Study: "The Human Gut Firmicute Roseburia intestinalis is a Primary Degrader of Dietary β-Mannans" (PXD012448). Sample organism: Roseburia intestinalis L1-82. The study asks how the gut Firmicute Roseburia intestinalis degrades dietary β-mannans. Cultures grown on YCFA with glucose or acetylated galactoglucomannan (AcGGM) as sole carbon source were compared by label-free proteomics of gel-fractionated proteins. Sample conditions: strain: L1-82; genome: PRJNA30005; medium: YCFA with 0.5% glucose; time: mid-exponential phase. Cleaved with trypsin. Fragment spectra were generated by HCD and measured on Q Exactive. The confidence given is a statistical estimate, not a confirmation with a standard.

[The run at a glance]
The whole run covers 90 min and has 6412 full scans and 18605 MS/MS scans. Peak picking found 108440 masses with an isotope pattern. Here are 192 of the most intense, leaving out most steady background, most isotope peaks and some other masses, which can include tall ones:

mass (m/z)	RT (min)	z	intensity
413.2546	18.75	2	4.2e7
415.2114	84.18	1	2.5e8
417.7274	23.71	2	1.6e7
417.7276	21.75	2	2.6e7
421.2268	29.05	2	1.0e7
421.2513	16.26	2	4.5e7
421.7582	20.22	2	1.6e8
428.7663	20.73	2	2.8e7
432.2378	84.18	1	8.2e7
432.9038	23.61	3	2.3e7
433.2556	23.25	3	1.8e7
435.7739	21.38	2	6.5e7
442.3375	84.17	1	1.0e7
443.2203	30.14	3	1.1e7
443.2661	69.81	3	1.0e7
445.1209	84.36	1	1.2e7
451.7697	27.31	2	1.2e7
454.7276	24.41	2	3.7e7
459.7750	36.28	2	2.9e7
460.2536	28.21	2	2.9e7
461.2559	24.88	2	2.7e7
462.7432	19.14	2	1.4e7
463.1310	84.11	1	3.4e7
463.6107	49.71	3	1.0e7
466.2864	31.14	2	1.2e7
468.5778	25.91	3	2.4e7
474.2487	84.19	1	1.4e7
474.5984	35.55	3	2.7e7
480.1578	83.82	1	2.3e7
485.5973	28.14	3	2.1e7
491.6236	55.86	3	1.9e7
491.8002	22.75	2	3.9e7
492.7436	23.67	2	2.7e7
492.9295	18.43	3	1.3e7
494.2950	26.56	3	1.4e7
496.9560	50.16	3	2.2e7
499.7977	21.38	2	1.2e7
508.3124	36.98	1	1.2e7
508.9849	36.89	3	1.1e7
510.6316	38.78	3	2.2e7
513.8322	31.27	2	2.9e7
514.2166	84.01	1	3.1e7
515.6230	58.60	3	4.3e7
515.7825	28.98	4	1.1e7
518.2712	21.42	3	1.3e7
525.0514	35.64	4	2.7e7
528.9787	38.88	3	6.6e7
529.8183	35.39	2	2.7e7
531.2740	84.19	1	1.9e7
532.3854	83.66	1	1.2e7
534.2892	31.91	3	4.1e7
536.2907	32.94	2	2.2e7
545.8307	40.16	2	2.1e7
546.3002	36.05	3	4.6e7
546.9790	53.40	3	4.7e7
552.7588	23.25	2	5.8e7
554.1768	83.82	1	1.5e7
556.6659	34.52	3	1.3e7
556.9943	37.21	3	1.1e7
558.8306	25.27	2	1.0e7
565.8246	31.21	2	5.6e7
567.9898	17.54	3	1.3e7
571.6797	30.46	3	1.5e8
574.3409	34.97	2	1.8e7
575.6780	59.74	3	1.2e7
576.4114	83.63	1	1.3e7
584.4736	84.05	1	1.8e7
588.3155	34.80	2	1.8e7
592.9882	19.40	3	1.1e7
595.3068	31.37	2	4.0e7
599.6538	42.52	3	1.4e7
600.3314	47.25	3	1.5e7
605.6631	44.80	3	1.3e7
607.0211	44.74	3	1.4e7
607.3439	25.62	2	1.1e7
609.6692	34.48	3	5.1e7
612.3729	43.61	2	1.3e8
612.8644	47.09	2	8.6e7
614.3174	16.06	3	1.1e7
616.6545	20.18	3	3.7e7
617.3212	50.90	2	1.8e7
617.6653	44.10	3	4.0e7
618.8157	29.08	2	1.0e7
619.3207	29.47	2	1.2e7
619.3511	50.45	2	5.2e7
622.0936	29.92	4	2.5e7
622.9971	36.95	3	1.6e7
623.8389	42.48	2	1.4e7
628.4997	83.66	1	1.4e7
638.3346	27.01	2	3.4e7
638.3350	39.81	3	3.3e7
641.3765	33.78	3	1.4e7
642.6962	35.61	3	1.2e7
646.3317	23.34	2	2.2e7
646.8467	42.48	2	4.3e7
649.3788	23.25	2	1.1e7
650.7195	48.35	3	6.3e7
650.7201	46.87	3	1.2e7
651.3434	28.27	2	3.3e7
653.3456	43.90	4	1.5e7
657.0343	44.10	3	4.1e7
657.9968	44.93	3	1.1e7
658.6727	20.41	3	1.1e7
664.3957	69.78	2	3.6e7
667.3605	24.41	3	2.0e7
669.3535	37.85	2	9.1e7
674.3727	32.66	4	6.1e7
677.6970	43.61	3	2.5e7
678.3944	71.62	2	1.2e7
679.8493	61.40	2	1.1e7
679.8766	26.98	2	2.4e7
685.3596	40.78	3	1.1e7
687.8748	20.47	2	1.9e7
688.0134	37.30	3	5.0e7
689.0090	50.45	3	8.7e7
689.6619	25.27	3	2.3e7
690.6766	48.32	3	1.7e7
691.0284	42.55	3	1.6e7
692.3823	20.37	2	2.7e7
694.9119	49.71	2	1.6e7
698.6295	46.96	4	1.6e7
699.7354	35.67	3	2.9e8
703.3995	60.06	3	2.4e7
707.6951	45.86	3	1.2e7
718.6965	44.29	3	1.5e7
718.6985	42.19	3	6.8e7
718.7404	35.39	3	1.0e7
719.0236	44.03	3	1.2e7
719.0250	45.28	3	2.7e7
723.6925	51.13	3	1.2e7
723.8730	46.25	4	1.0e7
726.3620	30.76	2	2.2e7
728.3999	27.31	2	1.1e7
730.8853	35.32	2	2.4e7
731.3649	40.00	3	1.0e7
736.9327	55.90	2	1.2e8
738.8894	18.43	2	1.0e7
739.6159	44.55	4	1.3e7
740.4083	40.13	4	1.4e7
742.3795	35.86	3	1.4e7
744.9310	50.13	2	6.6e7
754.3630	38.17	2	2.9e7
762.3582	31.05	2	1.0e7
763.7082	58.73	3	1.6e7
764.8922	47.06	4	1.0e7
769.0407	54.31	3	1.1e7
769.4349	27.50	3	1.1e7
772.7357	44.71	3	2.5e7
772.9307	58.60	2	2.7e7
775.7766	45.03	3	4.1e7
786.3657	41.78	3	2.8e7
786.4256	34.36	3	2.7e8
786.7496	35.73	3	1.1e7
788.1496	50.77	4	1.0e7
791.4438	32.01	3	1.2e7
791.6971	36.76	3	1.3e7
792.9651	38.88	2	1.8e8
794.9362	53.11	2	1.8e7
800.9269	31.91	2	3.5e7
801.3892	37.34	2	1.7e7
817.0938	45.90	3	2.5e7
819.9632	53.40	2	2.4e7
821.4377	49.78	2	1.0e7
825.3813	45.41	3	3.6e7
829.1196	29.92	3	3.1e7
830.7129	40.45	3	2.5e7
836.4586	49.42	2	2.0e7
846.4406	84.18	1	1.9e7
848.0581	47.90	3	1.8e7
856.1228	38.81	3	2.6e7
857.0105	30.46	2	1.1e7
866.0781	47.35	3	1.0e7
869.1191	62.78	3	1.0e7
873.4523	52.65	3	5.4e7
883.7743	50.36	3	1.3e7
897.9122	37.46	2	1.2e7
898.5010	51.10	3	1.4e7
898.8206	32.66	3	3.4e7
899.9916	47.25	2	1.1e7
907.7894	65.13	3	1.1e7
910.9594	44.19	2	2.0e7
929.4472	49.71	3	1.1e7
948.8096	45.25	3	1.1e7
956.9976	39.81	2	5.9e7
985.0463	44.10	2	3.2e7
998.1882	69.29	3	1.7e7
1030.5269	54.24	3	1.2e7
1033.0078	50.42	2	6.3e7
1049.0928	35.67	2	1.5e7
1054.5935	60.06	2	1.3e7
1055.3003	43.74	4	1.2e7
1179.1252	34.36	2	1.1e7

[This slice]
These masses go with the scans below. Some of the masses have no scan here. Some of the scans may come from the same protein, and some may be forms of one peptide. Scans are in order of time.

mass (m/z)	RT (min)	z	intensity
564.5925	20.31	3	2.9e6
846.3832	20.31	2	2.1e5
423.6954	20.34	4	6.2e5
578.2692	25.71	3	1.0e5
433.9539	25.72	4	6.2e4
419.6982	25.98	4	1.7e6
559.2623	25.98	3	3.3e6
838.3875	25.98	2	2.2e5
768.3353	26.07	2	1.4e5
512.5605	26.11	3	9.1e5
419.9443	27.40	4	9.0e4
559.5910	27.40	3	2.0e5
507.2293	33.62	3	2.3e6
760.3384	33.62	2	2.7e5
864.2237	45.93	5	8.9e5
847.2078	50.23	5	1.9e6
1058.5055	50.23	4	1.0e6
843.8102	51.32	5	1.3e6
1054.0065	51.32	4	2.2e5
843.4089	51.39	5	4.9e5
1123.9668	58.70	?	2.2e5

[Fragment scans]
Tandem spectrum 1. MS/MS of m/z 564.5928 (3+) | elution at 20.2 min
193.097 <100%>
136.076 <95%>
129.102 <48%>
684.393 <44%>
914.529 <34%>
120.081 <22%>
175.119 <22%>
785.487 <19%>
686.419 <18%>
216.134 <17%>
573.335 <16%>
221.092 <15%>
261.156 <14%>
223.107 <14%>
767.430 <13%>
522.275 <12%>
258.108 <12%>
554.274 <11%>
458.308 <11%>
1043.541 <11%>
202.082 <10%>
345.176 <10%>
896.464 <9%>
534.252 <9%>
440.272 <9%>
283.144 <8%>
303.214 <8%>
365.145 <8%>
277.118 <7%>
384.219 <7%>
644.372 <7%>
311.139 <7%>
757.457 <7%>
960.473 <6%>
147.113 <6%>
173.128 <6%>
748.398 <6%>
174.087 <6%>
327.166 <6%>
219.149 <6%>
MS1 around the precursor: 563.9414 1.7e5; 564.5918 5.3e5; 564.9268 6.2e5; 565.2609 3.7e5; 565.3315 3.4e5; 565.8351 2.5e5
Leading candidate: GYNSYFEM(ox)PFHKR
Estimated confidence: 0.99
From: DUF2961 domain-containing protein (RIL182_02966, A0AAQ2UCZ2)
Fragment ions:
193.097 <100%> = a2
136.076 <95%> = immonium Y
129.102 <48%> = n/a
684.393 <44%> = y5
914.529 <34%> = n/a
120.081 <22%> = immonium F
175.119 <22%> = y1
785.487 <19%> = n/a
686.419 <18%> = n/a
216.134 <17%> = n/a
573.335 <16%> = n/a
221.092 <15%> = b2
261.156 <14%> = n/a
223.107 <14%> = n/a
767.430 <13%> = y6-CH4SO
522.275 <12%> = y8-CH4SO++
258.108 <12%> = n/a
554.274 <11%> = y8++
458.308 <11%> = n/a
1043.541 <11%> = y8-CH4SO
202.082 <10%> = internal-NS
345.176 <10%> = n/a
896.464 <9%> = n/a
534.252 <9%> = n/a
440.272 <9%> = y3
283.144 <8%> = internal-YF-CO
303.214 <8%> = y2
365.145 <8%> = internal-YNS
277.118 <7%> = internal-FE
384.219 <7%> = n/a
644.372 <7%> = n/a
311.139 <7%> = internal-YF
757.457 <7%> = n/a
960.473 <6%> = y7
147.113 <6%> = n/a
173.128 <6%> = n/a
748.398 <6%> = n/a
174.087 <6%> = internal-NS-CO
327.166 <6%> = n/a
219.149 <6%> = n/a

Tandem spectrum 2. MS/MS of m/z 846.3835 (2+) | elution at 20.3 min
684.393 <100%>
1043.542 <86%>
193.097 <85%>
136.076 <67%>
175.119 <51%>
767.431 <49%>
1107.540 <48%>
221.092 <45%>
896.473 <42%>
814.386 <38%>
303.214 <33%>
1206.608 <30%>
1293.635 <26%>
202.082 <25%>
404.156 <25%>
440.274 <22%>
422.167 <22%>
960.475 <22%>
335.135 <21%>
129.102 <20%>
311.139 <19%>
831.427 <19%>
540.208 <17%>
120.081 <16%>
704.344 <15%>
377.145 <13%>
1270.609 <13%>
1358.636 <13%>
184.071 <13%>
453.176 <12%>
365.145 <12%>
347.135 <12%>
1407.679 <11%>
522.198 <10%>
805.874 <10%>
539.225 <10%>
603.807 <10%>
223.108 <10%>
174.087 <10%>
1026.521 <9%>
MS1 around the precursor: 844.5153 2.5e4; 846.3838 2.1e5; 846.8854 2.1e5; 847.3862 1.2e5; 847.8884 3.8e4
The same neutral mass as scan 1, at another charge and at about the same time. Recurring here: that scan's b2, y1, y2, y3, y5 and y7.
Leading candidate: GYNSYFEM(ox)PFHKR
Estimated confidence: 0.99
From: DUF2961 domain-containing protein (RIL182_02966, A0AAQ2UCZ2)
Fragment ions:
684.393 <100%> = y5
1043.542 <86%> = y8-CH4SO
193.097 <85%> = a2
136.076 <67%> = immonium Y
175.119 <51%> = y1
767.431 <49%> = y6-CH4SO
1107.540 <48%> = y8
221.092 <45%> = b2
896.473 <42%> = y7-CH4SO
814.386 <38%> = p-CH4SO++
303.214 <33%> = y2
1206.608 <30%> = y9-CH4SO
1293.635 <26%> = y10-CH4SO
202.082 <25%> = internal-NS
404.156 <25%> = b4-H2O
440.274 <22%> = y3
422.167 <22%> = b4
960.475 <22%> = y7
335.135 <21%> = b3
129.102 <20%> = n/a
311.139 <19%> = internal-YF
831.427 <19%> = y6
540.208 <17%> = n/a
120.081 <16%> = immonium F
704.344 <15%> = n/a
377.145 <13%> = n/a
1270.609 <13%> = y9
1358.636 <13%> = n/a
184.071 <13%> = internal-NS-H2O
453.176 <12%> = n/a
365.145 <12%> = internal-YNS
347.135 <12%> = internal-YNS-H2O
1407.679 <11%> = y11-CH4SO
522.198 <10%> = n/a
805.874 <10%> = n/a
539.225 <10%> = n/a
603.807 <10%> = n/a
223.108 <10%> = n/a
174.087 <10%> = internal-NS-CO
1026.521 <9%> = n/a

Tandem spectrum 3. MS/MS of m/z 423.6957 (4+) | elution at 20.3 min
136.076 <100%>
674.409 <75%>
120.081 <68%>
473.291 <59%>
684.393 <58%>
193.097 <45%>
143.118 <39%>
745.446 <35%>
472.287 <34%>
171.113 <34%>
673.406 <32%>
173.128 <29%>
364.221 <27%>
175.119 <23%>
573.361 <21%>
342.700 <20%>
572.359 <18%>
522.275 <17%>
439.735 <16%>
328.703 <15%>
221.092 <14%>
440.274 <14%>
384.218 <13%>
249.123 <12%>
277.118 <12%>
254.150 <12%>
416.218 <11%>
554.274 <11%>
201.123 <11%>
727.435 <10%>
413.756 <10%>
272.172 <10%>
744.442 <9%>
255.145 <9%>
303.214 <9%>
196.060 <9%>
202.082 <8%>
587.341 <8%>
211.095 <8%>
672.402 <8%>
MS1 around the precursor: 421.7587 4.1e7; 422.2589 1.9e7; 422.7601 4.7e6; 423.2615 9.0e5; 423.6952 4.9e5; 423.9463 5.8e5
The same neutral mass as scan 2, at another charge and at about the same time. Shared peaks include scan 2's b2, y1, y2, y3 and y5.
Leading candidate: GYNSYFEM(ox)PFHKR
Estimated confidence: 0.99
From: DUF2961 domain-containing protein (RIL182_02966, A0AAQ2UCZ2)
Fragment ions:
136.076 <100%> = immonium Y
674.409 <75%> = n/a
120.081 <68%> = immonium F
473.291 <59%> = n/a
684.393 <58%> = y5
193.097 <45%> = a2
143.118 <39%> = n/a
745.446 <35%> = n/a
472.287 <34%> = n/a
171.113 <34%> = n/a
673.406 <32%> = n/a
173.128 <29%> = n/a
364.221 <27%> = n/a
175.119 <23%> = y1
573.361 <21%> = n/a
342.700 <20%> = y5++
572.359 <18%> = n/a
522.275 <17%> = y8-CH4SO++
439.735 <16%> = n/a
328.703 <15%> = n/a
221.092 <14%> = b2
440.274 <14%> = y3
384.218 <13%> = y6-CH4SO++
249.123 <12%> = n/a
277.118 <12%> = n/a
254.150 <12%> = n/a
416.218 <11%> = y6++
554.274 <11%> = y8++
201.123 <11%> = n/a
727.435 <10%> = n/a
413.756 <10%> = n/a
272.172 <10%> = n/a
744.442 <9%> = n/a
255.145 <9%> = n/a
303.214 <9%> = y2
196.060 <9%> = n/a
202.082 <8%> = n/a
587.341 <8%> = y4
211.095 <8%> = n/a
672.402 <8%> = n/a

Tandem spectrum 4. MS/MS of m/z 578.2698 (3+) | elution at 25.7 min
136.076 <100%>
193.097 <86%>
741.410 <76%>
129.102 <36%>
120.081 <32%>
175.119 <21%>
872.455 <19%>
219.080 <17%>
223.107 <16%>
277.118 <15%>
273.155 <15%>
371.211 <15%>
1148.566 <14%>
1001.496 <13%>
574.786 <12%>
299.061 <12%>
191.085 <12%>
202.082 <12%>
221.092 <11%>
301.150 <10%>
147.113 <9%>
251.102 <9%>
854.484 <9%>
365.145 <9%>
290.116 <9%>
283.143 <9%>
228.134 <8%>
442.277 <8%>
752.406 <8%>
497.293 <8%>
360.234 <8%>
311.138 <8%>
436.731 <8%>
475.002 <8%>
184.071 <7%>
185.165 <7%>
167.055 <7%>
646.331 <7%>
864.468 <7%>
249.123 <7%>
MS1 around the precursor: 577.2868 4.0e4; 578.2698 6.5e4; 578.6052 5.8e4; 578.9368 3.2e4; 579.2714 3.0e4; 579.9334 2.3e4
Against scan 1, the neutral mass is about 41.03 Da heavier. The peaks in common include scan 1's b2 and y1. Shifted by that mass, divided by the ion's charge: scan 1's y7 to 1001.496, y8++ to 574.786.
Leading candidate: GYNSYFEMPFHK(cam)R
Estimated confidence: 0.90
From: DUF2961 domain-containing protein (RIL182_02966, A0AAQ2UCZ2)
Fragment ions:
136.076 <100%> = immonium Y
193.097 <86%> = a2
741.410 <76%> = y5
129.102 <36%> = n/a
120.081 <32%> = immonium F
175.119 <21%> = y1
872.455 <19%> = y6
219.080 <17%> = n/a
223.107 <16%> = internal-SY-CO
277.118 <15%> = internal-FE
273.155 <15%> = n/a
371.211 <15%> = y5++
1148.566 <14%> = y8
1001.496 <13%> = y7
574.786 <12%> = y8++
299.061 <12%> = n/a
191.085 <12%> = n/a
202.082 <12%> = internal-NS
221.092 <11%> = b2
301.150 <10%> = n/a
147.113 <9%> = n/a
251.102 <9%> = internal-SY
854.484 <9%> = n/a
365.145 <9%> = internal-YNS
290.116 <9%> = n/a
283.143 <9%> = internal-YF-CO
228.134 <8%> = n/a
442.277 <8%> = n/a
752.406 <8%> = n/a
497.293 <8%> = y3
360.234 <8%> = y2
311.138 <8%> = internal-YF
436.731 <8%> = y6++
475.002 <8%> = n/a
184.071 <7%> = internal-NS-H2O
185.165 <7%> = n/a
167.055 <7%> = n/a
646.331 <7%> = n/a
864.468 <7%> = n/a
249.123 <7%> = internal-FE-CO

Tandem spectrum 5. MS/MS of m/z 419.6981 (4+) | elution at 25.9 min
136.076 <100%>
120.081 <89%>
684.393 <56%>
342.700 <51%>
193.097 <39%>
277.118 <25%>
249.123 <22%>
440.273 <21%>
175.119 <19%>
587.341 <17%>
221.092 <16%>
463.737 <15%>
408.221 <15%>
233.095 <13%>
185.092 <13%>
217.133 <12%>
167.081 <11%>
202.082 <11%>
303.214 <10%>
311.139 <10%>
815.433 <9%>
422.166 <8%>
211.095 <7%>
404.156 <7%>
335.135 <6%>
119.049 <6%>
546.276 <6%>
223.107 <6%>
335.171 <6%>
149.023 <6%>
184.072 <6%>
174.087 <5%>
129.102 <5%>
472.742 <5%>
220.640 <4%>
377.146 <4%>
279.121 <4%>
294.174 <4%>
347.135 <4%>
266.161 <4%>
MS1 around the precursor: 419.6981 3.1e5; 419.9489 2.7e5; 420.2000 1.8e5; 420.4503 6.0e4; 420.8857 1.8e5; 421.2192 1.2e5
Relative to scan 4, the neutral mass is about 57.02 Da lighter. The peaks in common include scan 4's b2 and y1. Shifted by that mass, divided by the ion's charge: that scan's y2 to 303.214, y3 to 440.273, y5 to 684.393, y5++ to 342.700, y6 to 815.433.
Leading candidate: GYNSYFEMPFHKR
Estimated confidence: 0.99
From: DUF2961 domain-containing protein (RIL182_02966, A0AAQ2UCZ2)
Fragment ions:
136.076 <100%> = immonium Y
120.081 <89%> = immonium F
684.393 <56%> = y5
342.700 <51%> = y5++
193.097 <39%> = a2
277.118 <25%> = internal-FE
249.123 <22%> = internal-FE-CO
440.273 <21%> = y3
175.119 <19%> = y1
587.341 <17%> = y4
221.092 <16%> = b2
463.737 <15%> = y7-H2O++
408.221 <15%> = y6++
233.095 <13%> = n/a
185.092 <13%> = n/a
217.133 <12%> = n/a
167.081 <11%> = n/a
202.082 <11%> = internal-NS
303.214 <10%> = y2
311.139 <10%> = internal-YF
815.433 <9%> = y6
422.166 <8%> = b4
211.095 <7%> = n/a
404.156 <7%> = b4-H2O
335.135 <6%> = b3
119.049 <6%> = n/a
546.276 <6%> = y8++
223.107 <6%> = n/a
335.171 <6%> = n/a
149.023 <6%> = n/a
184.072 <6%> = internal-NS-H2O
174.087 <5%> = internal-NS-CO
129.102 <5%> = n/a
472.742 <5%> = y7++
220.640 <4%> = y3++
377.146 <4%> = n/a
279.121 <4%> = n/a
294.174 <4%> = y4++
347.135 <4%> = n/a
266.161 <4%> = internal-HK

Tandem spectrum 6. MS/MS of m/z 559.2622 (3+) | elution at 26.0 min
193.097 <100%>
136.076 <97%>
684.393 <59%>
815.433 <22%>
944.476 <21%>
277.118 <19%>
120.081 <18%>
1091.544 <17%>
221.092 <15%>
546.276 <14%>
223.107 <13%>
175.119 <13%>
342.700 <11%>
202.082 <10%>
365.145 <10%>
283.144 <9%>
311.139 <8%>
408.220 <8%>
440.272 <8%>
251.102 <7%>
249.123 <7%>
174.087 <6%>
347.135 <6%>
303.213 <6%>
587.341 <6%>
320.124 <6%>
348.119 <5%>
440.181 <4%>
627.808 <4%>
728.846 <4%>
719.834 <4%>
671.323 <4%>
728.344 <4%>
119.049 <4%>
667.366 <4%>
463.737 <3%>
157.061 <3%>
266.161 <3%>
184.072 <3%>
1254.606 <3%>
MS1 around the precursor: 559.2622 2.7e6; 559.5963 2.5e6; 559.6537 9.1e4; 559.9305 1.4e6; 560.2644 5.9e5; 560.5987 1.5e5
Same neutral mass as scan 5, at another charge and at about the same time. Shared peaks include that scan's y2, y3, y4, y5, y5++, y6, y6++ and y8++.
Leading candidate: GYNSYFEMPFHKR
Estimated confidence: 0.99
From: DUF2961 domain-containing protein (RIL182_02966, A0AAQ2UCZ2)
Fragment ions:
193.097 <100%> = a2
136.076 <97%> = immonium Y
684.393 <59%> = y5
815.433 <22%> = y6
944.476 <21%> = y7
277.118 <19%> = internal-FE
120.081 <18%> = immonium F
1091.544 <17%> = y8
221.092 <15%> = b2
546.276 <14%> = y8++
223.107 <13%> = internal-SY-CO
175.119 <13%> = y1
342.700 <11%> = y5++
202.082 <10%> = internal-NS
365.145 <10%> = internal-YNS
283.144 <9%> = internal-YF-CO
311.139 <8%> = internal-YF
408.220 <8%> = y6++
440.272 <8%> = y3
251.102 <7%> = internal-SY
249.123 <7%> = internal-FE-CO
174.087 <6%> = internal-NS-CO
347.135 <6%> = internal-YNS-H2O
303.213 <6%> = y2
587.341 <6%> = y4
320.124 <6%> = n/a
348.119 <5%> = n/a
440.181 <4%> = internal-YFE
627.808 <4%> = y9++
728.846 <4%> = y11++ iso1
719.834 <4%> = y11-NH3++
671.323 <4%> = y10++
728.344 <4%> = y11++
119.049 <4%> = n/a
667.366 <4%> = y5-NH3
463.737 <3%> = y7-H2O++
157.061 <3%> = n/a
266.161 <3%> = internal-HK
184.072 <3%> = internal-NS-H2O
1254.606 <3%> = y9

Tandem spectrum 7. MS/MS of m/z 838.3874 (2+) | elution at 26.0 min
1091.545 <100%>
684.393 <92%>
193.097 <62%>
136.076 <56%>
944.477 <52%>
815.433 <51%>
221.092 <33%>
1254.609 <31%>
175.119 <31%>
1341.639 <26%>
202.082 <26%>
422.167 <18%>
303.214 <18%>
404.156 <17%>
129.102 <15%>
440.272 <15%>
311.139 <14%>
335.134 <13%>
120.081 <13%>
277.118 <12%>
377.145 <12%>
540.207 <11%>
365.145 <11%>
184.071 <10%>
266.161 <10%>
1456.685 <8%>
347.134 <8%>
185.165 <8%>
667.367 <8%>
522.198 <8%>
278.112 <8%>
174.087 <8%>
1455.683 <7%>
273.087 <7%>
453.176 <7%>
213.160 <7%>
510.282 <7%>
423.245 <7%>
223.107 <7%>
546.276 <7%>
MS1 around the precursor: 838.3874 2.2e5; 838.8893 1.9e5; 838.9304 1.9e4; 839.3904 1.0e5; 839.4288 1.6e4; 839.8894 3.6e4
The same neutral mass as scan 5, in a different charge state and at about the same time. Recurring here: scan 5's b3, b4, y1, y2, y3, y5, y6 and y8++.
Leading candidate: GYNSYFEMPFHKR
Estimated confidence: 0.99
From: DUF2961 domain-containing protein (RIL182_02966, A0AAQ2UCZ2)
Fragment ions:
1091.545 <100%> = y8
684.393 <92%> = y5
193.097 <62%> = a2
136.076 <56%> = immonium Y
944.477 <52%> = y7
815.433 <51%> = y6
221.092 <33%> = b2
1254.609 <31%> = y9
175.119 <31%> = y1
1341.639 <26%> = y10
202.082 <26%> = internal-NS
422.167 <18%> = b4
303.214 <18%> = y2
404.156 <17%> = b4-H2O
129.102 <15%> = n/a
440.272 <15%> = y3
311.139 <14%> = internal-YF
335.134 <13%> = b3
120.081 <13%> = immonium F
277.118 <12%> = internal-FE
377.145 <12%> = n/a
540.207 <11%> = n/a
365.145 <11%> = internal-YNS
184.071 <10%> = internal-NS-H2O
266.161 <10%> = internal-HK
1456.685 <8%> = y11 iso1
347.134 <8%> = internal-YNS-H2O
185.165 <8%> = n/a
667.367 <8%> = y5-NH3
522.198 <8%> = n/a
278.112 <8%> = internal-YN
174.087 <8%> = internal-NS-CO
1455.683 <7%> = y11
273.087 <7%> = n/a
453.176 <7%> = n/a
213.160 <7%> = n/a
510.282 <7%> = internal-PFHK
423.245 <7%> = y3-NH3
223.107 <7%> = n/a
546.276 <7%> = y8++

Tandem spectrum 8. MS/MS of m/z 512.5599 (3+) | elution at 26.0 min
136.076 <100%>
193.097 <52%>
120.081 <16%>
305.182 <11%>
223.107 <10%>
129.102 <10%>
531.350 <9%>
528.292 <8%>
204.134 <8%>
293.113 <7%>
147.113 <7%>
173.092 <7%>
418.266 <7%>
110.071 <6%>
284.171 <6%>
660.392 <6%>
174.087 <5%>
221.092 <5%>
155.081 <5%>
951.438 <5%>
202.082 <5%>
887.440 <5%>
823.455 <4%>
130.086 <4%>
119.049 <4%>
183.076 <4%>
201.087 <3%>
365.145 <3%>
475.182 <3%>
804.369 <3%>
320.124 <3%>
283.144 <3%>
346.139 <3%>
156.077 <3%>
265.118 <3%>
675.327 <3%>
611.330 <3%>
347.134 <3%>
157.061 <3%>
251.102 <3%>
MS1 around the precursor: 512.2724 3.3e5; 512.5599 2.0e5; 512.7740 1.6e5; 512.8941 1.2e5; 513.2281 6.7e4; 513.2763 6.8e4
Relative to scan 2, this peptide measures about 156.09 Da lighter. Shared peaks include scan 2's b2. Moved by the same mass: that scan's y3 to 284.171 (y2 here), y5 to 528.292 (y4 here), y6 to 675.327 (y5 here), y7 to 804.369 (y6 here), y8 to 951.438 (y7 here).
Leading candidate: GYNSYFEM(ox)PFHK
Estimated confidence: 0.99
From: DUF2961 domain-containing protein (RIL182_02966, A0AAQ2UCZ2)
Fragment ions:
136.076 <100%> = immonium Y
193.097 <52%> = a2
120.081 <16%> = immonium F
305.182 <11%> = n/a
223.107 <10%> = internal-SY-CO
129.102 <10%> = y1-H2O
531.350 <9%> = n/a
528.292 <8%> = y4
204.134 <8%> = n/a
293.113 <7%> = n/a
147.113 <7%> = y1
173.092 <7%> = n/a
418.266 <7%> = n/a
110.071 <6%> = immonium H
284.171 <6%> = y2
660.392 <6%> = n/a
174.087 <5%> = internal-NS-CO
221.092 <5%> = b2
155.081 <5%> = n/a
951.438 <5%> = y7
202.082 <5%> = internal-NS
887.440 <5%> = y7-CH4SO
823.455 <4%> = n/a
130.086 <4%> = y1-NH3
119.049 <4%> = n/a
183.076 <4%> = n/a
201.087 <3%> = n/a
365.145 <3%> = internal-YNS
475.182 <3%> = n/a
804.369 <3%> = y6
320.124 <3%> = n/a
283.144 <3%> = n/a
346.139 <3%> = n/a
156.077 <3%> = n/a
265.118 <3%> = n/a
675.327 <3%> = y5
611.330 <3%> = y5-CH4SO
347.134 <3%> = internal-YNS-H2O
157.061 <3%> = n/a
251.102 <3%> = internal-SY
Probable second peptide in the scan: EAYELLTGK (2+), giving b2 201.087, y2 204.134, y3 305.182, y4 418.266, y5 531.350, y6 660.392, y7 823.455

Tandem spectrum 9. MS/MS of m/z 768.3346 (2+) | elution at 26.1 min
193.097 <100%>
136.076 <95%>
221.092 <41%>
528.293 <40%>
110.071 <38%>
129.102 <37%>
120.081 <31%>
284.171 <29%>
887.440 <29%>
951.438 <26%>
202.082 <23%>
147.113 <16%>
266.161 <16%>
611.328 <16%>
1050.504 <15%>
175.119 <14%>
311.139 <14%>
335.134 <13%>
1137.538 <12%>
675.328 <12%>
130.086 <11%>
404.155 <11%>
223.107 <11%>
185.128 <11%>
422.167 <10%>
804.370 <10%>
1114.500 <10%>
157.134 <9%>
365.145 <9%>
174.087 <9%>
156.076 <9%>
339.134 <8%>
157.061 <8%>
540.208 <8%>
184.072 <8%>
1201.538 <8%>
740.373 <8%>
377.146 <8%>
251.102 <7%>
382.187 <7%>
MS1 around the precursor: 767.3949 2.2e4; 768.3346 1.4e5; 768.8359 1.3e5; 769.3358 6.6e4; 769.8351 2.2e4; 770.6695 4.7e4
The same neutral mass as scan 8, at another charge and at about the same time. Recurring here: scan 8's b2, y1, y2, y4, y5, y6 and y7.
Leading candidate: GYNSYFEM(ox)PFHK
Estimated confidence: 0.99
From: DUF2961 domain-containing protein (RIL182_02966, A0AAQ2UCZ2)
Fragment ions:
193.097 <100%> = a2
136.076 <95%> = immonium Y
221.092 <41%> = b2
528.293 <40%> = y4
110.071 <38%> = immonium H
129.102 <37%> = y1-H2O
120.081 <31%> = immonium F
284.171 <29%> = y2
887.440 <29%> = y7-CH4SO
951.438 <26%> = y7
202.082 <23%> = internal-NS
147.113 <16%> = y1
266.161 <16%> = y2-H2O
611.328 <16%> = y5-CH4SO
1050.504 <15%> = y8-CH4SO
175.119 <14%> = n/a
311.139 <14%> = internal-YF
335.134 <13%> = b3
1137.538 <12%> = y9-CH4SO
675.328 <12%> = y5
130.086 <11%> = y1-NH3
404.155 <11%> = b4-H2O
223.107 <11%> = internal-SY-CO
185.128 <11%> = n/a
422.167 <10%> = b4
804.370 <10%> = y6
1114.500 <10%> = y8
157.134 <9%> = n/a
365.145 <9%> = internal-YNS
174.087 <9%> = internal-NS-CO
156.076 <9%> = n/a
339.134 <8%> = n/a
157.061 <8%> = n/a
540.208 <8%> = n/a
184.072 <8%> = internal-NS-H2O
1201.538 <8%> = y9
740.373 <8%> = y6-CH4SO
377.146 <8%> = n/a
251.102 <7%> = internal-SY
382.187 <7%> = internal-PFH

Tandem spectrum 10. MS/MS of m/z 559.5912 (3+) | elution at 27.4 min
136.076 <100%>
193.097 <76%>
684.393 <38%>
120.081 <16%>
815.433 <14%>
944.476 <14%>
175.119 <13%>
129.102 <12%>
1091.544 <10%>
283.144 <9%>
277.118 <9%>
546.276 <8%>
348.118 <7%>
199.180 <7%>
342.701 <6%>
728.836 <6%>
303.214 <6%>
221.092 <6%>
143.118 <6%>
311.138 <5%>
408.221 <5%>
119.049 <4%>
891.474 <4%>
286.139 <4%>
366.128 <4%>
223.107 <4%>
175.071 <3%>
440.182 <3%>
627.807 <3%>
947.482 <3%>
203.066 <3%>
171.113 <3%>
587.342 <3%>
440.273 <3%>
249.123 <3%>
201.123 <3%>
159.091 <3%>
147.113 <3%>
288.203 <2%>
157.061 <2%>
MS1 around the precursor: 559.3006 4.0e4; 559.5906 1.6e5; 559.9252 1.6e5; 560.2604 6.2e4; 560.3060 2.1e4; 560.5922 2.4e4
Compared with scan 6, the neutral mass is about 0.99 Da heavier. Shared peaks include that scan's y5, y5++, y6, y6++, y7, y8, y8++ and y9++. Moved by the same mass, divided by the ion's charge: scan 6's y11++ to 728.836.
Leading candidate: GYN(deam)SYFEMPFHKR
Estimated confidence: 0.90
From: DUF2961 domain-containing protein (RIL182_02966, A0AAQ2UCZ2)
Fragment ions:
136.076 <100%> = immonium Y
193.097 <76%> = a2
684.393 <38%> = y5
120.081 <16%> = immonium F
815.433 <14%> = y6
944.476 <14%> = y7
175.119 <13%> = y1
129.102 <12%> = n/a
1091.544 <10%> = y8
283.144 <9%> = internal-YF-CO
277.118 <9%> = internal-FE
546.276 <8%> = y8++
348.118 <7%> = internal-YN(deam)S-H2O
199.180 <7%> = n/a
342.701 <6%> = y5++
728.836 <6%> = y11++
303.214 <6%> = y2
221.092 <6%> = b2
143.118 <6%> = n/a
311.138 <5%> = internal-YF
408.221 <5%> = y6++
119.049 <4%> = n/a
891.474 <4%> = n/a
286.139 <4%> = n/a
366.128 <4%> = internal-YN(deam)S
223.107 <4%> = n/a
175.071 <3%> = internal-N(deam)S-CO
440.182 <3%> = internal-YFE
627.807 <3%> = y9++
947.482 <3%> = n/a
203.066 <3%> = internal-N(deam)S
171.113 <3%> = n/a
587.342 <3%> = y4
440.273 <3%> = y3
249.123 <3%> = internal-FE-CO
201.123 <3%> = n/a
159.091 <3%> = n/a
147.113 <3%> = n/a
288.203 <2%> = n/a
157.061 <2%> = n/a

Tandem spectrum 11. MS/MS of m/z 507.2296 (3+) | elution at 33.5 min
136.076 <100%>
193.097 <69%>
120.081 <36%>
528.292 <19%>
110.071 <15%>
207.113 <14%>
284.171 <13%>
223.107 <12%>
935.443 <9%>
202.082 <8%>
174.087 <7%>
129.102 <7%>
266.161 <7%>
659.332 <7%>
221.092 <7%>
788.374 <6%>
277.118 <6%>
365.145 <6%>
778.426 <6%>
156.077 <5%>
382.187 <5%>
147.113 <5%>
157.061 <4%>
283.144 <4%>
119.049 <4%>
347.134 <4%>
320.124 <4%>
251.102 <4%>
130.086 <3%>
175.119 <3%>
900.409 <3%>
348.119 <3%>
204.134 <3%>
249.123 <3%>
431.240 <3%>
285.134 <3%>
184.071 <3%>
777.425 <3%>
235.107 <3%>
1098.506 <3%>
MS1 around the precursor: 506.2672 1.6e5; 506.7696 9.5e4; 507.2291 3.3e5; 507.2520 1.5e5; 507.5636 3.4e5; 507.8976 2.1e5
Compared with scan 9, this peptide measures about 15.99 Da lighter. The peaks in common include scan 9's b2, y1, y2 and y4. Shifted by that mass: that scan's y5 to 659.332, y6 to 788.374, y7 to 935.443, y8 to 1098.506.
Leading candidate: GYNSYFEMPFHK
Estimated confidence: 0.99
From: DUF2961 domain-containing protein (RIL182_02966, A0AAQ2UCZ2)
Fragment ions:
136.076 <100%> = immonium Y
193.097 <69%> = a2
120.081 <36%> = immonium F
528.292 <19%> = y4
110.071 <15%> = immonium H
207.113 <14%> = n/a
284.171 <13%> = y2
223.107 <12%> = internal-SY-CO
935.443 <9%> = y7
202.082 <8%> = internal-NS
174.087 <7%> = internal-NS-CO
129.102 <7%> = y1-H2O
266.161 <7%> = y2-H2O
659.332 <7%> = y5
221.092 <7%> = b2
788.374 <6%> = y6
277.118 <6%> = internal-FE
365.145 <6%> = internal-YNS
778.426 <6%> = n/a
156.077 <5%> = n/a
382.187 <5%> = internal-PFH
147.113 <5%> = y1
157.061 <4%> = n/a
283.144 <4%> = n/a
119.049 <4%> = n/a
347.134 <4%> = internal-YNS-H2O
320.124 <4%> = n/a
251.102 <4%> = internal-SY
130.086 <3%> = y1-NH3
175.119 <3%> = n/a
900.409 <3%> = n/a
348.119 <3%> = n/a
204.134 <3%> = n/a
249.123 <3%> = internal-FE-CO
431.240 <3%> = y3
285.134 <3%> = internal-FH
184.071 <3%> = internal-NS-H2O
777.425 <3%> = n/a
235.107 <3%> = n/a
1098.506 <3%> = y8

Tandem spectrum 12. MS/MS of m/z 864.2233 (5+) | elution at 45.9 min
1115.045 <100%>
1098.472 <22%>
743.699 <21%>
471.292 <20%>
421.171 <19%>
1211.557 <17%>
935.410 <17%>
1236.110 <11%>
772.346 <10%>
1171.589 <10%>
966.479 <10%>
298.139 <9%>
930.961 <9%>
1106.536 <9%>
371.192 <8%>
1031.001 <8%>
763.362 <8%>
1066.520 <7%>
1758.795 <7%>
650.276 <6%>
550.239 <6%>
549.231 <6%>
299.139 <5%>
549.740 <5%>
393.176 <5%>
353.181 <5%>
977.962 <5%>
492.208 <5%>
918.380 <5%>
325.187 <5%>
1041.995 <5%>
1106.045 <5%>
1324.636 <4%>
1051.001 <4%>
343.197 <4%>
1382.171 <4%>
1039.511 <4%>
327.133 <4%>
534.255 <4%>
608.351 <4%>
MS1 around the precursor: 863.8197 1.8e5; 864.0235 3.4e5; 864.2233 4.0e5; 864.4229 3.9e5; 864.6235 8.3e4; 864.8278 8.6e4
Leading candidate: GDKDENLYYIITGAYQEIPAEAGYFHATYRQEHPVQK via the M+2 peak
Estimated confidence: 0.80
Also possible: GDKDENLYYIITGAYQ(deam)EIPAEAGYFHATYRQEHPVQK via the M+1 peak [0.10]
Deamidation and a 13C precursor both add about 1 Da.
From: DUF2961 domain-containing protein (RIL182_02966, A0AAQ2UCZ2)
Fragment ions (best match):
1115.045 <100%> = y19++
1098.472 <22%> = b9
743.699 <21%> = y19+++
471.292 <20%> = y4
421.171 <19%> = internal-YQE
1211.557 <17%> = b10
935.410 <17%> = b8
1236.110 <11%> = y21++
772.346 <10%> = b7
1171.589 <10%> = y20++
966.479 <10%> = y16++
298.139 <9%> = internal-PAE
930.961 <9%> = y15++
1106.536 <9%> = y19-NH3++
371.192 <8%> = internal-QEI
1031.001 <8%> = y17++
763.362 <8%> = n/a
1066.520 <7%> = y18++
1758.795 <7%> = n/a
650.276 <6%> = n/a
550.239 <6%> = b9++ iso1
549.231 <6%> = n/a
299.139 <5%> = internal-YY-CO
549.740 <5%> = b9++
393.176 <5%> = internal-TGAY
353.181 <5%> = internal-QEI-H2O
977.962 <5%> = n/a
492.208 <5%> = internal-AYQE
918.380 <5%> = b8-NH3
325.187 <5%> = internal-PVQ
1041.995 <5%> = n/a
1106.045 <5%> = y19-H2O++
1324.636 <4%> = b11
1051.001 <4%> = n/a
343.197 <4%> = internal-ITGA
1382.171 <4%> = n/a
1039.511 <4%> = n/a
327.133 <4%> = internal-YY
534.255 <4%> = internal-YQEI
608.351 <4%> = y5

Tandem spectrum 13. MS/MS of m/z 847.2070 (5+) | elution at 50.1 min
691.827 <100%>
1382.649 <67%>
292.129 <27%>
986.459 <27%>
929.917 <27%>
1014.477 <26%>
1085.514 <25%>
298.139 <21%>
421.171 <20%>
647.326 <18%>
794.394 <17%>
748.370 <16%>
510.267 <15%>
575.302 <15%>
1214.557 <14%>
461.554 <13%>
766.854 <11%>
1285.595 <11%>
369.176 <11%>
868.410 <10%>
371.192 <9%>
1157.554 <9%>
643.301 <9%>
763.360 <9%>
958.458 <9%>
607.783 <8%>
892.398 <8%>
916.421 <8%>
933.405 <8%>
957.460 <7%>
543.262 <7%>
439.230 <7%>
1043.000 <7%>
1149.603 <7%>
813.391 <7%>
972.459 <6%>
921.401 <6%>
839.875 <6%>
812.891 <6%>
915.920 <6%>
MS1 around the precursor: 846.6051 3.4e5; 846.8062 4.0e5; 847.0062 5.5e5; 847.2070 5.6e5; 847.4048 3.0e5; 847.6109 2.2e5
Leading candidate: ITM(ox)ENRGDKDENLYYIITGAYQEIPAEAGYFHATYR via the M+3 peak
Estimated confidence: 0.95
From: DUF2961 domain-containing protein (RIL182_02966, A0AAQ2UCZ2)
Fragment ions:
691.827 <100%> = y12++
1382.649 <67%> = y12
292.129 <27%> = internal-YQ
986.459 <27%> = b16++
929.917 <27%> = b15++
1014.477 <26%> = y8
1085.514 <25%> = y9
298.139 <21%> = internal-PAE
421.171 <20%> = internal-YQE
647.326 <18%> = y5
794.394 <17%> = y6
748.370 <16%> = y13++
510.267 <15%> = y4
575.302 <15%> = n/a
1214.557 <14%> = y10
461.554 <13%> = y12+++
766.854 <11%> = b13++
1285.595 <11%> = y11
369.176 <11%> = internal-PAEA
868.410 <10%> = y15-NH3++
371.192 <9%> = internal-QEI
1157.554 <9%> = b20++
643.301 <9%> = y11++
763.360 <9%> = n/a
958.458 <9%> = y16++
607.783 <8%> = y10++
892.398 <8%> = n/a
916.421 <8%> = n/a
933.405 <8%> = b8
957.460 <7%> = y7
543.262 <7%> = y9++
439.230 <7%> = y3
1043.000 <7%> = b17++
1149.603 <7%> = n/a
813.391 <7%> = y14++ iso1
972.459 <6%> = n/a
921.401 <6%> = b15-NH3++
839.875 <6%> = b14-NH3++
812.891 <6%> = y14++
915.920 <6%> = n/a

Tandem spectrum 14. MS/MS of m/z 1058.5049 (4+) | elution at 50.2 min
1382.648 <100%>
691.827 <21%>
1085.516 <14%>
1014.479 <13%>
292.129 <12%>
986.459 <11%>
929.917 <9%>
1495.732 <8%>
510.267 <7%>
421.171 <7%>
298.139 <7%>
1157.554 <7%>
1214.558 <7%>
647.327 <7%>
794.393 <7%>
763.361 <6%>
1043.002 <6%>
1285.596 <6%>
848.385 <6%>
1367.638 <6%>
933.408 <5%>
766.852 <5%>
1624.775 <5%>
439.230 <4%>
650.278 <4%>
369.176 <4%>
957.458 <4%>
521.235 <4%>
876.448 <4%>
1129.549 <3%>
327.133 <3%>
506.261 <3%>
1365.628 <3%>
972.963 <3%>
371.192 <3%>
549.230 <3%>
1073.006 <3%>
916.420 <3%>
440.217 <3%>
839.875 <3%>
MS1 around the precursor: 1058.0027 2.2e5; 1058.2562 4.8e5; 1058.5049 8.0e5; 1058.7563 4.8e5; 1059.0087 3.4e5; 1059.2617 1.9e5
Leading candidate: ITM(ox)ENRGDKDENLYYIITGAYQEIPAEAGYFHATYR via the M+2 peak
Estimated confidence: 0.99
From: DUF2961 domain-containing protein (RIL182_02966, A0AAQ2UCZ2)
Fragment ions:
1382.648 <100%> = y12
691.827 <21%> = y12++
1085.516 <14%> = y9
1014.479 <13%> = y8
292.129 <12%> = internal-YQ
986.459 <11%> = b16++
929.917 <9%> = b15++
1495.732 <8%> = y13
510.267 <7%> = y4
421.171 <7%> = internal-YQE
298.139 <7%> = internal-PAE
1157.554 <7%> = b20++
1214.558 <7%> = y10
647.327 <7%> = y5
794.393 <7%> = y6
763.361 <6%> = n/a
1043.002 <6%> = b17++
1285.596 <6%> = y11
848.385 <6%> = b14++
1367.638 <6%> = b23++
933.408 <5%> = b8
766.852 <5%> = b13++
1624.775 <5%> = y14
439.230 <4%> = y3
650.278 <4%> = n/a
369.176 <4%> = internal-PAEA
957.458 <4%> = y7
521.235 <4%> = n/a
876.448 <4%> = n/a
1129.549 <3%> = y20++
327.133 <3%> = internal-YY
506.261 <3%> = n/a
1365.628 <3%> = y12-NH3
972.963 <3%> = n/a
371.192 <3%> = internal-QEI
549.230 <3%> = n/a
1073.006 <3%> = y19++
916.420 <3%> = n/a
440.217 <3%> = internal-LYY
839.875 <3%> = b14-NH3++

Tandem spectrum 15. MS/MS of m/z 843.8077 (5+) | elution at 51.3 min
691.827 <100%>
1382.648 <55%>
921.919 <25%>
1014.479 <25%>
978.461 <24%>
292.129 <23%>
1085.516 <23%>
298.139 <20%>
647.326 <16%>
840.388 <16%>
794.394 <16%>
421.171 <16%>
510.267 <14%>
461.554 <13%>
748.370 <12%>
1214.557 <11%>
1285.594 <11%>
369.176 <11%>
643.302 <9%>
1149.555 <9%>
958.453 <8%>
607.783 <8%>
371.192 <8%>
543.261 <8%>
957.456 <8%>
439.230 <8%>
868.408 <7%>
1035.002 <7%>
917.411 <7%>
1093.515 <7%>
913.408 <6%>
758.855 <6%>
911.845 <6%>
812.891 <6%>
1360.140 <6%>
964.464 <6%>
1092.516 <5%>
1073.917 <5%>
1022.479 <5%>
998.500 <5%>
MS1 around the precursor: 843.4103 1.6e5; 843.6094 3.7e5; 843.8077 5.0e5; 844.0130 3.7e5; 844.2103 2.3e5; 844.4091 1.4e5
Leading candidate: ITMENRGDKDENLYYIITGAYQEIPAEAGYFHATYR via the M+2 peak
Estimated confidence: 0.98
From: DUF2961 domain-containing protein (RIL182_02966, A0AAQ2UCZ2)
Fragment ions:
691.827 <100%> = y12++
1382.648 <55%> = y12
921.919 <25%> = b15++
1014.479 <25%> = y8
978.461 <24%> = b16++
292.129 <23%> = internal-YQ
1085.516 <23%> = y9
298.139 <20%> = internal-PAE
647.326 <16%> = y5
840.388 <16%> = b14++
794.394 <16%> = y6
421.171 <16%> = internal-YQE
510.267 <14%> = y4
461.554 <13%> = y12+++
748.370 <12%> = y13++
1214.557 <11%> = y10
1285.594 <11%> = y11
369.176 <11%> = internal-PAEA
643.302 <9%> = y11++
1149.555 <9%> = b20++
958.453 <8%> = y16++
607.783 <8%> = y10++
371.192 <8%> = internal-QEI
543.261 <8%> = y9++
957.456 <8%> = y7
439.230 <8%> = y3
868.408 <7%> = y15-NH3++
1035.002 <7%> = b17++
917.411 <7%> = b8
1093.515 <7%> = n/a
913.408 <6%> = b15-NH3++
758.855 <6%> = b13++
911.845 <6%> = n/a
812.891 <6%> = y14++
1360.140 <6%> = n/a
964.464 <6%> = n/a
1092.516 <5%> = n/a
1073.917 <5%> = n/a
1022.479 <5%> = y18++
998.500 <5%> = n/a

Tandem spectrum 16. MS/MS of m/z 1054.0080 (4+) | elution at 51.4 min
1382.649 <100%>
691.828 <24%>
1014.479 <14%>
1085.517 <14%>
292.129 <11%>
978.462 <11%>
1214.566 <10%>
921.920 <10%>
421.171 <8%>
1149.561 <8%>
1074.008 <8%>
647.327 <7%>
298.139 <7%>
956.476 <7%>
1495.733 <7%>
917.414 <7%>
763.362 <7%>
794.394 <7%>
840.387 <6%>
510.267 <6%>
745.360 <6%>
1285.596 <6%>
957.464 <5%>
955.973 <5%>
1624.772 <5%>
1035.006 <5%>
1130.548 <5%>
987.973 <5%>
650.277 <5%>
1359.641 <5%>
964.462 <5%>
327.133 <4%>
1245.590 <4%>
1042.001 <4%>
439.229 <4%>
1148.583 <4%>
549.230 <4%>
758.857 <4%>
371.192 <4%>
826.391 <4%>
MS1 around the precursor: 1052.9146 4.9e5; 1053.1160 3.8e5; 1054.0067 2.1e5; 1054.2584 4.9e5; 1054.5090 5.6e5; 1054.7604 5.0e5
Leading candidate: ITMENRGDKDENLYYIITGAYQEIPAEAGYFHATYR
Estimated confidence: 0.99
From: DUF2961 domain-containing protein (RIL182_02966, A0AAQ2UCZ2)
Fragment ions:
1382.649 <100%> = y12
691.828 <24%> = y12++
1014.479 <14%> = y8
1085.517 <14%> = y9
292.129 <11%> = internal-YQ
978.462 <11%> = b16++
1214.566 <10%> = y10
921.920 <10%> = b15++
421.171 <8%> = internal-YQE
1149.561 <8%> = b20++
1074.008 <8%> = n/a
647.327 <7%> = y5
298.139 <7%> = internal-PAE
956.476 <7%> = n/a
1495.733 <7%> = y13
917.414 <7%> = b8
763.362 <7%> = n/a
794.394 <7%> = y6
840.387 <6%> = b14++
510.267 <6%> = y4
745.360 <6%> = b6
1285.596 <6%> = y11
957.464 <5%> = y7
955.973 <5%> = n/a
1624.772 <5%> = y14
1035.006 <5%> = b17++
1130.548 <5%> = n/a
987.973 <5%> = n/a
650.277 <5%> = n/a
1359.641 <5%> = b23++
964.462 <5%> = n/a
327.133 <4%> = internal-YY
1245.590 <4%> = n/a
1042.001 <4%> = n/a
439.229 <4%> = y3
1148.583 <4%> = n/a
549.230 <4%> = n/a
758.857 <4%> = b13++
371.192 <4%> = internal-QEI
826.391 <4%> = n/a

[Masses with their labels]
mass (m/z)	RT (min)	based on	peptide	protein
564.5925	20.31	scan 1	GYNSYFEM(ox)PFHKR	DUF2961 domain-containing protein (A0AAQ2UCZ2)
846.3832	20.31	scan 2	GYNSYFEM(ox)PFHKR	DUF2961 domain-containing protein (A0AAQ2UCZ2)
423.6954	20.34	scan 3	GYNSYFEM(ox)PFHKR	DUF2961 domain-containing protein (A0AAQ2UCZ2)
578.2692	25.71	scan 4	GYNSYFEMPFHK(cam)R	DUF2961 domain-containing protein (A0AAQ2UCZ2)
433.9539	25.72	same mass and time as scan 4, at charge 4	GYNSYFEMPFHK(cam)R	DUF2961 domain-containing protein (A0AAQ2UCZ2)
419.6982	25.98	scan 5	GYNSYFEMPFHKR	DUF2961 domain-containing protein (A0AAQ2UCZ2)
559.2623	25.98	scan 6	GYNSYFEMPFHKR	DUF2961 domain-containing protein (A0AAQ2UCZ2)
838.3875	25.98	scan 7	GYNSYFEMPFHKR	DUF2961 domain-containing protein (A0AAQ2UCZ2)
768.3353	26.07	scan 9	GYNSYFEM(ox)PFHK	DUF2961 domain-containing protein (A0AAQ2UCZ2)
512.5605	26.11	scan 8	GYNSYFEM(ox)PFHK	DUF2961 domain-containing protein (A0AAQ2UCZ2)
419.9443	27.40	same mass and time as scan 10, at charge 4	GYN(deam)SYFEMPFHKR	DUF2961 domain-containing protein (A0AAQ2UCZ2)
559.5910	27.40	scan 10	GYN(deam)SYFEMPFHKR	DUF2961 domain-containing protein (A0AAQ2UCZ2)
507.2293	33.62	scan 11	GYNSYFEMPFHK	DUF2961 domain-containing protein (A0AAQ2UCZ2)
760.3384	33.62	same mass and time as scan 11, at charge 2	GYNSYFEMPFHK	DUF2961 domain-containing protein (A0AAQ2UCZ2)
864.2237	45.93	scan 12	GDKDENLYYIITGAYQEIPAEAGYFHATYRQEHPVQK via the M+2 peak (uncertain)	DUF2961 domain-containing protein (A0AAQ2UCZ2)
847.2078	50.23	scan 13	ITM(ox)ENRGDKDENLYYIITGAYQEIPAEAGYFHATYR via the M+3 peak	DUF2961 domain-containing protein (A0AAQ2UCZ2)
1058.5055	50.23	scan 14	ITM(ox)ENRGDKDENLYYIITGAYQEIPAEAGYFHATYR via the M+2 peak	DUF2961 domain-containing protein (A0AAQ2UCZ2)
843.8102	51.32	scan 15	ITMENRGDKDENLYYIITGAYQEIPAEAGYFHATYR via the M+2 peak	DUF2961 domain-containing protein (A0AAQ2UCZ2)
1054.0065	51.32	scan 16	ITMENRGDKDENLYYIITGAYQEIPAEAGYFHATYR	DUF2961 domain-containing protein (A0AAQ2UCZ2)
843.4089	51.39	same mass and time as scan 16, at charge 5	ITMENRGDKDENLYYIITGAYQEIPAEAGYFHATYR	DUF2961 domain-containing protein (A0AAQ2UCZ2)
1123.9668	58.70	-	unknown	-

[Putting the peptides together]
- Scans 1, 2, 3, 4, 5, 6, 7, 8, 9, 10, 11, 12, 13, 14, 15 and 16: 4 peptides of DUF2961 domain-containing protein (RIL182_02966, A0AAQ2UCZ2). These scans cover residues 124-136 and 139-181 of its 342 residues.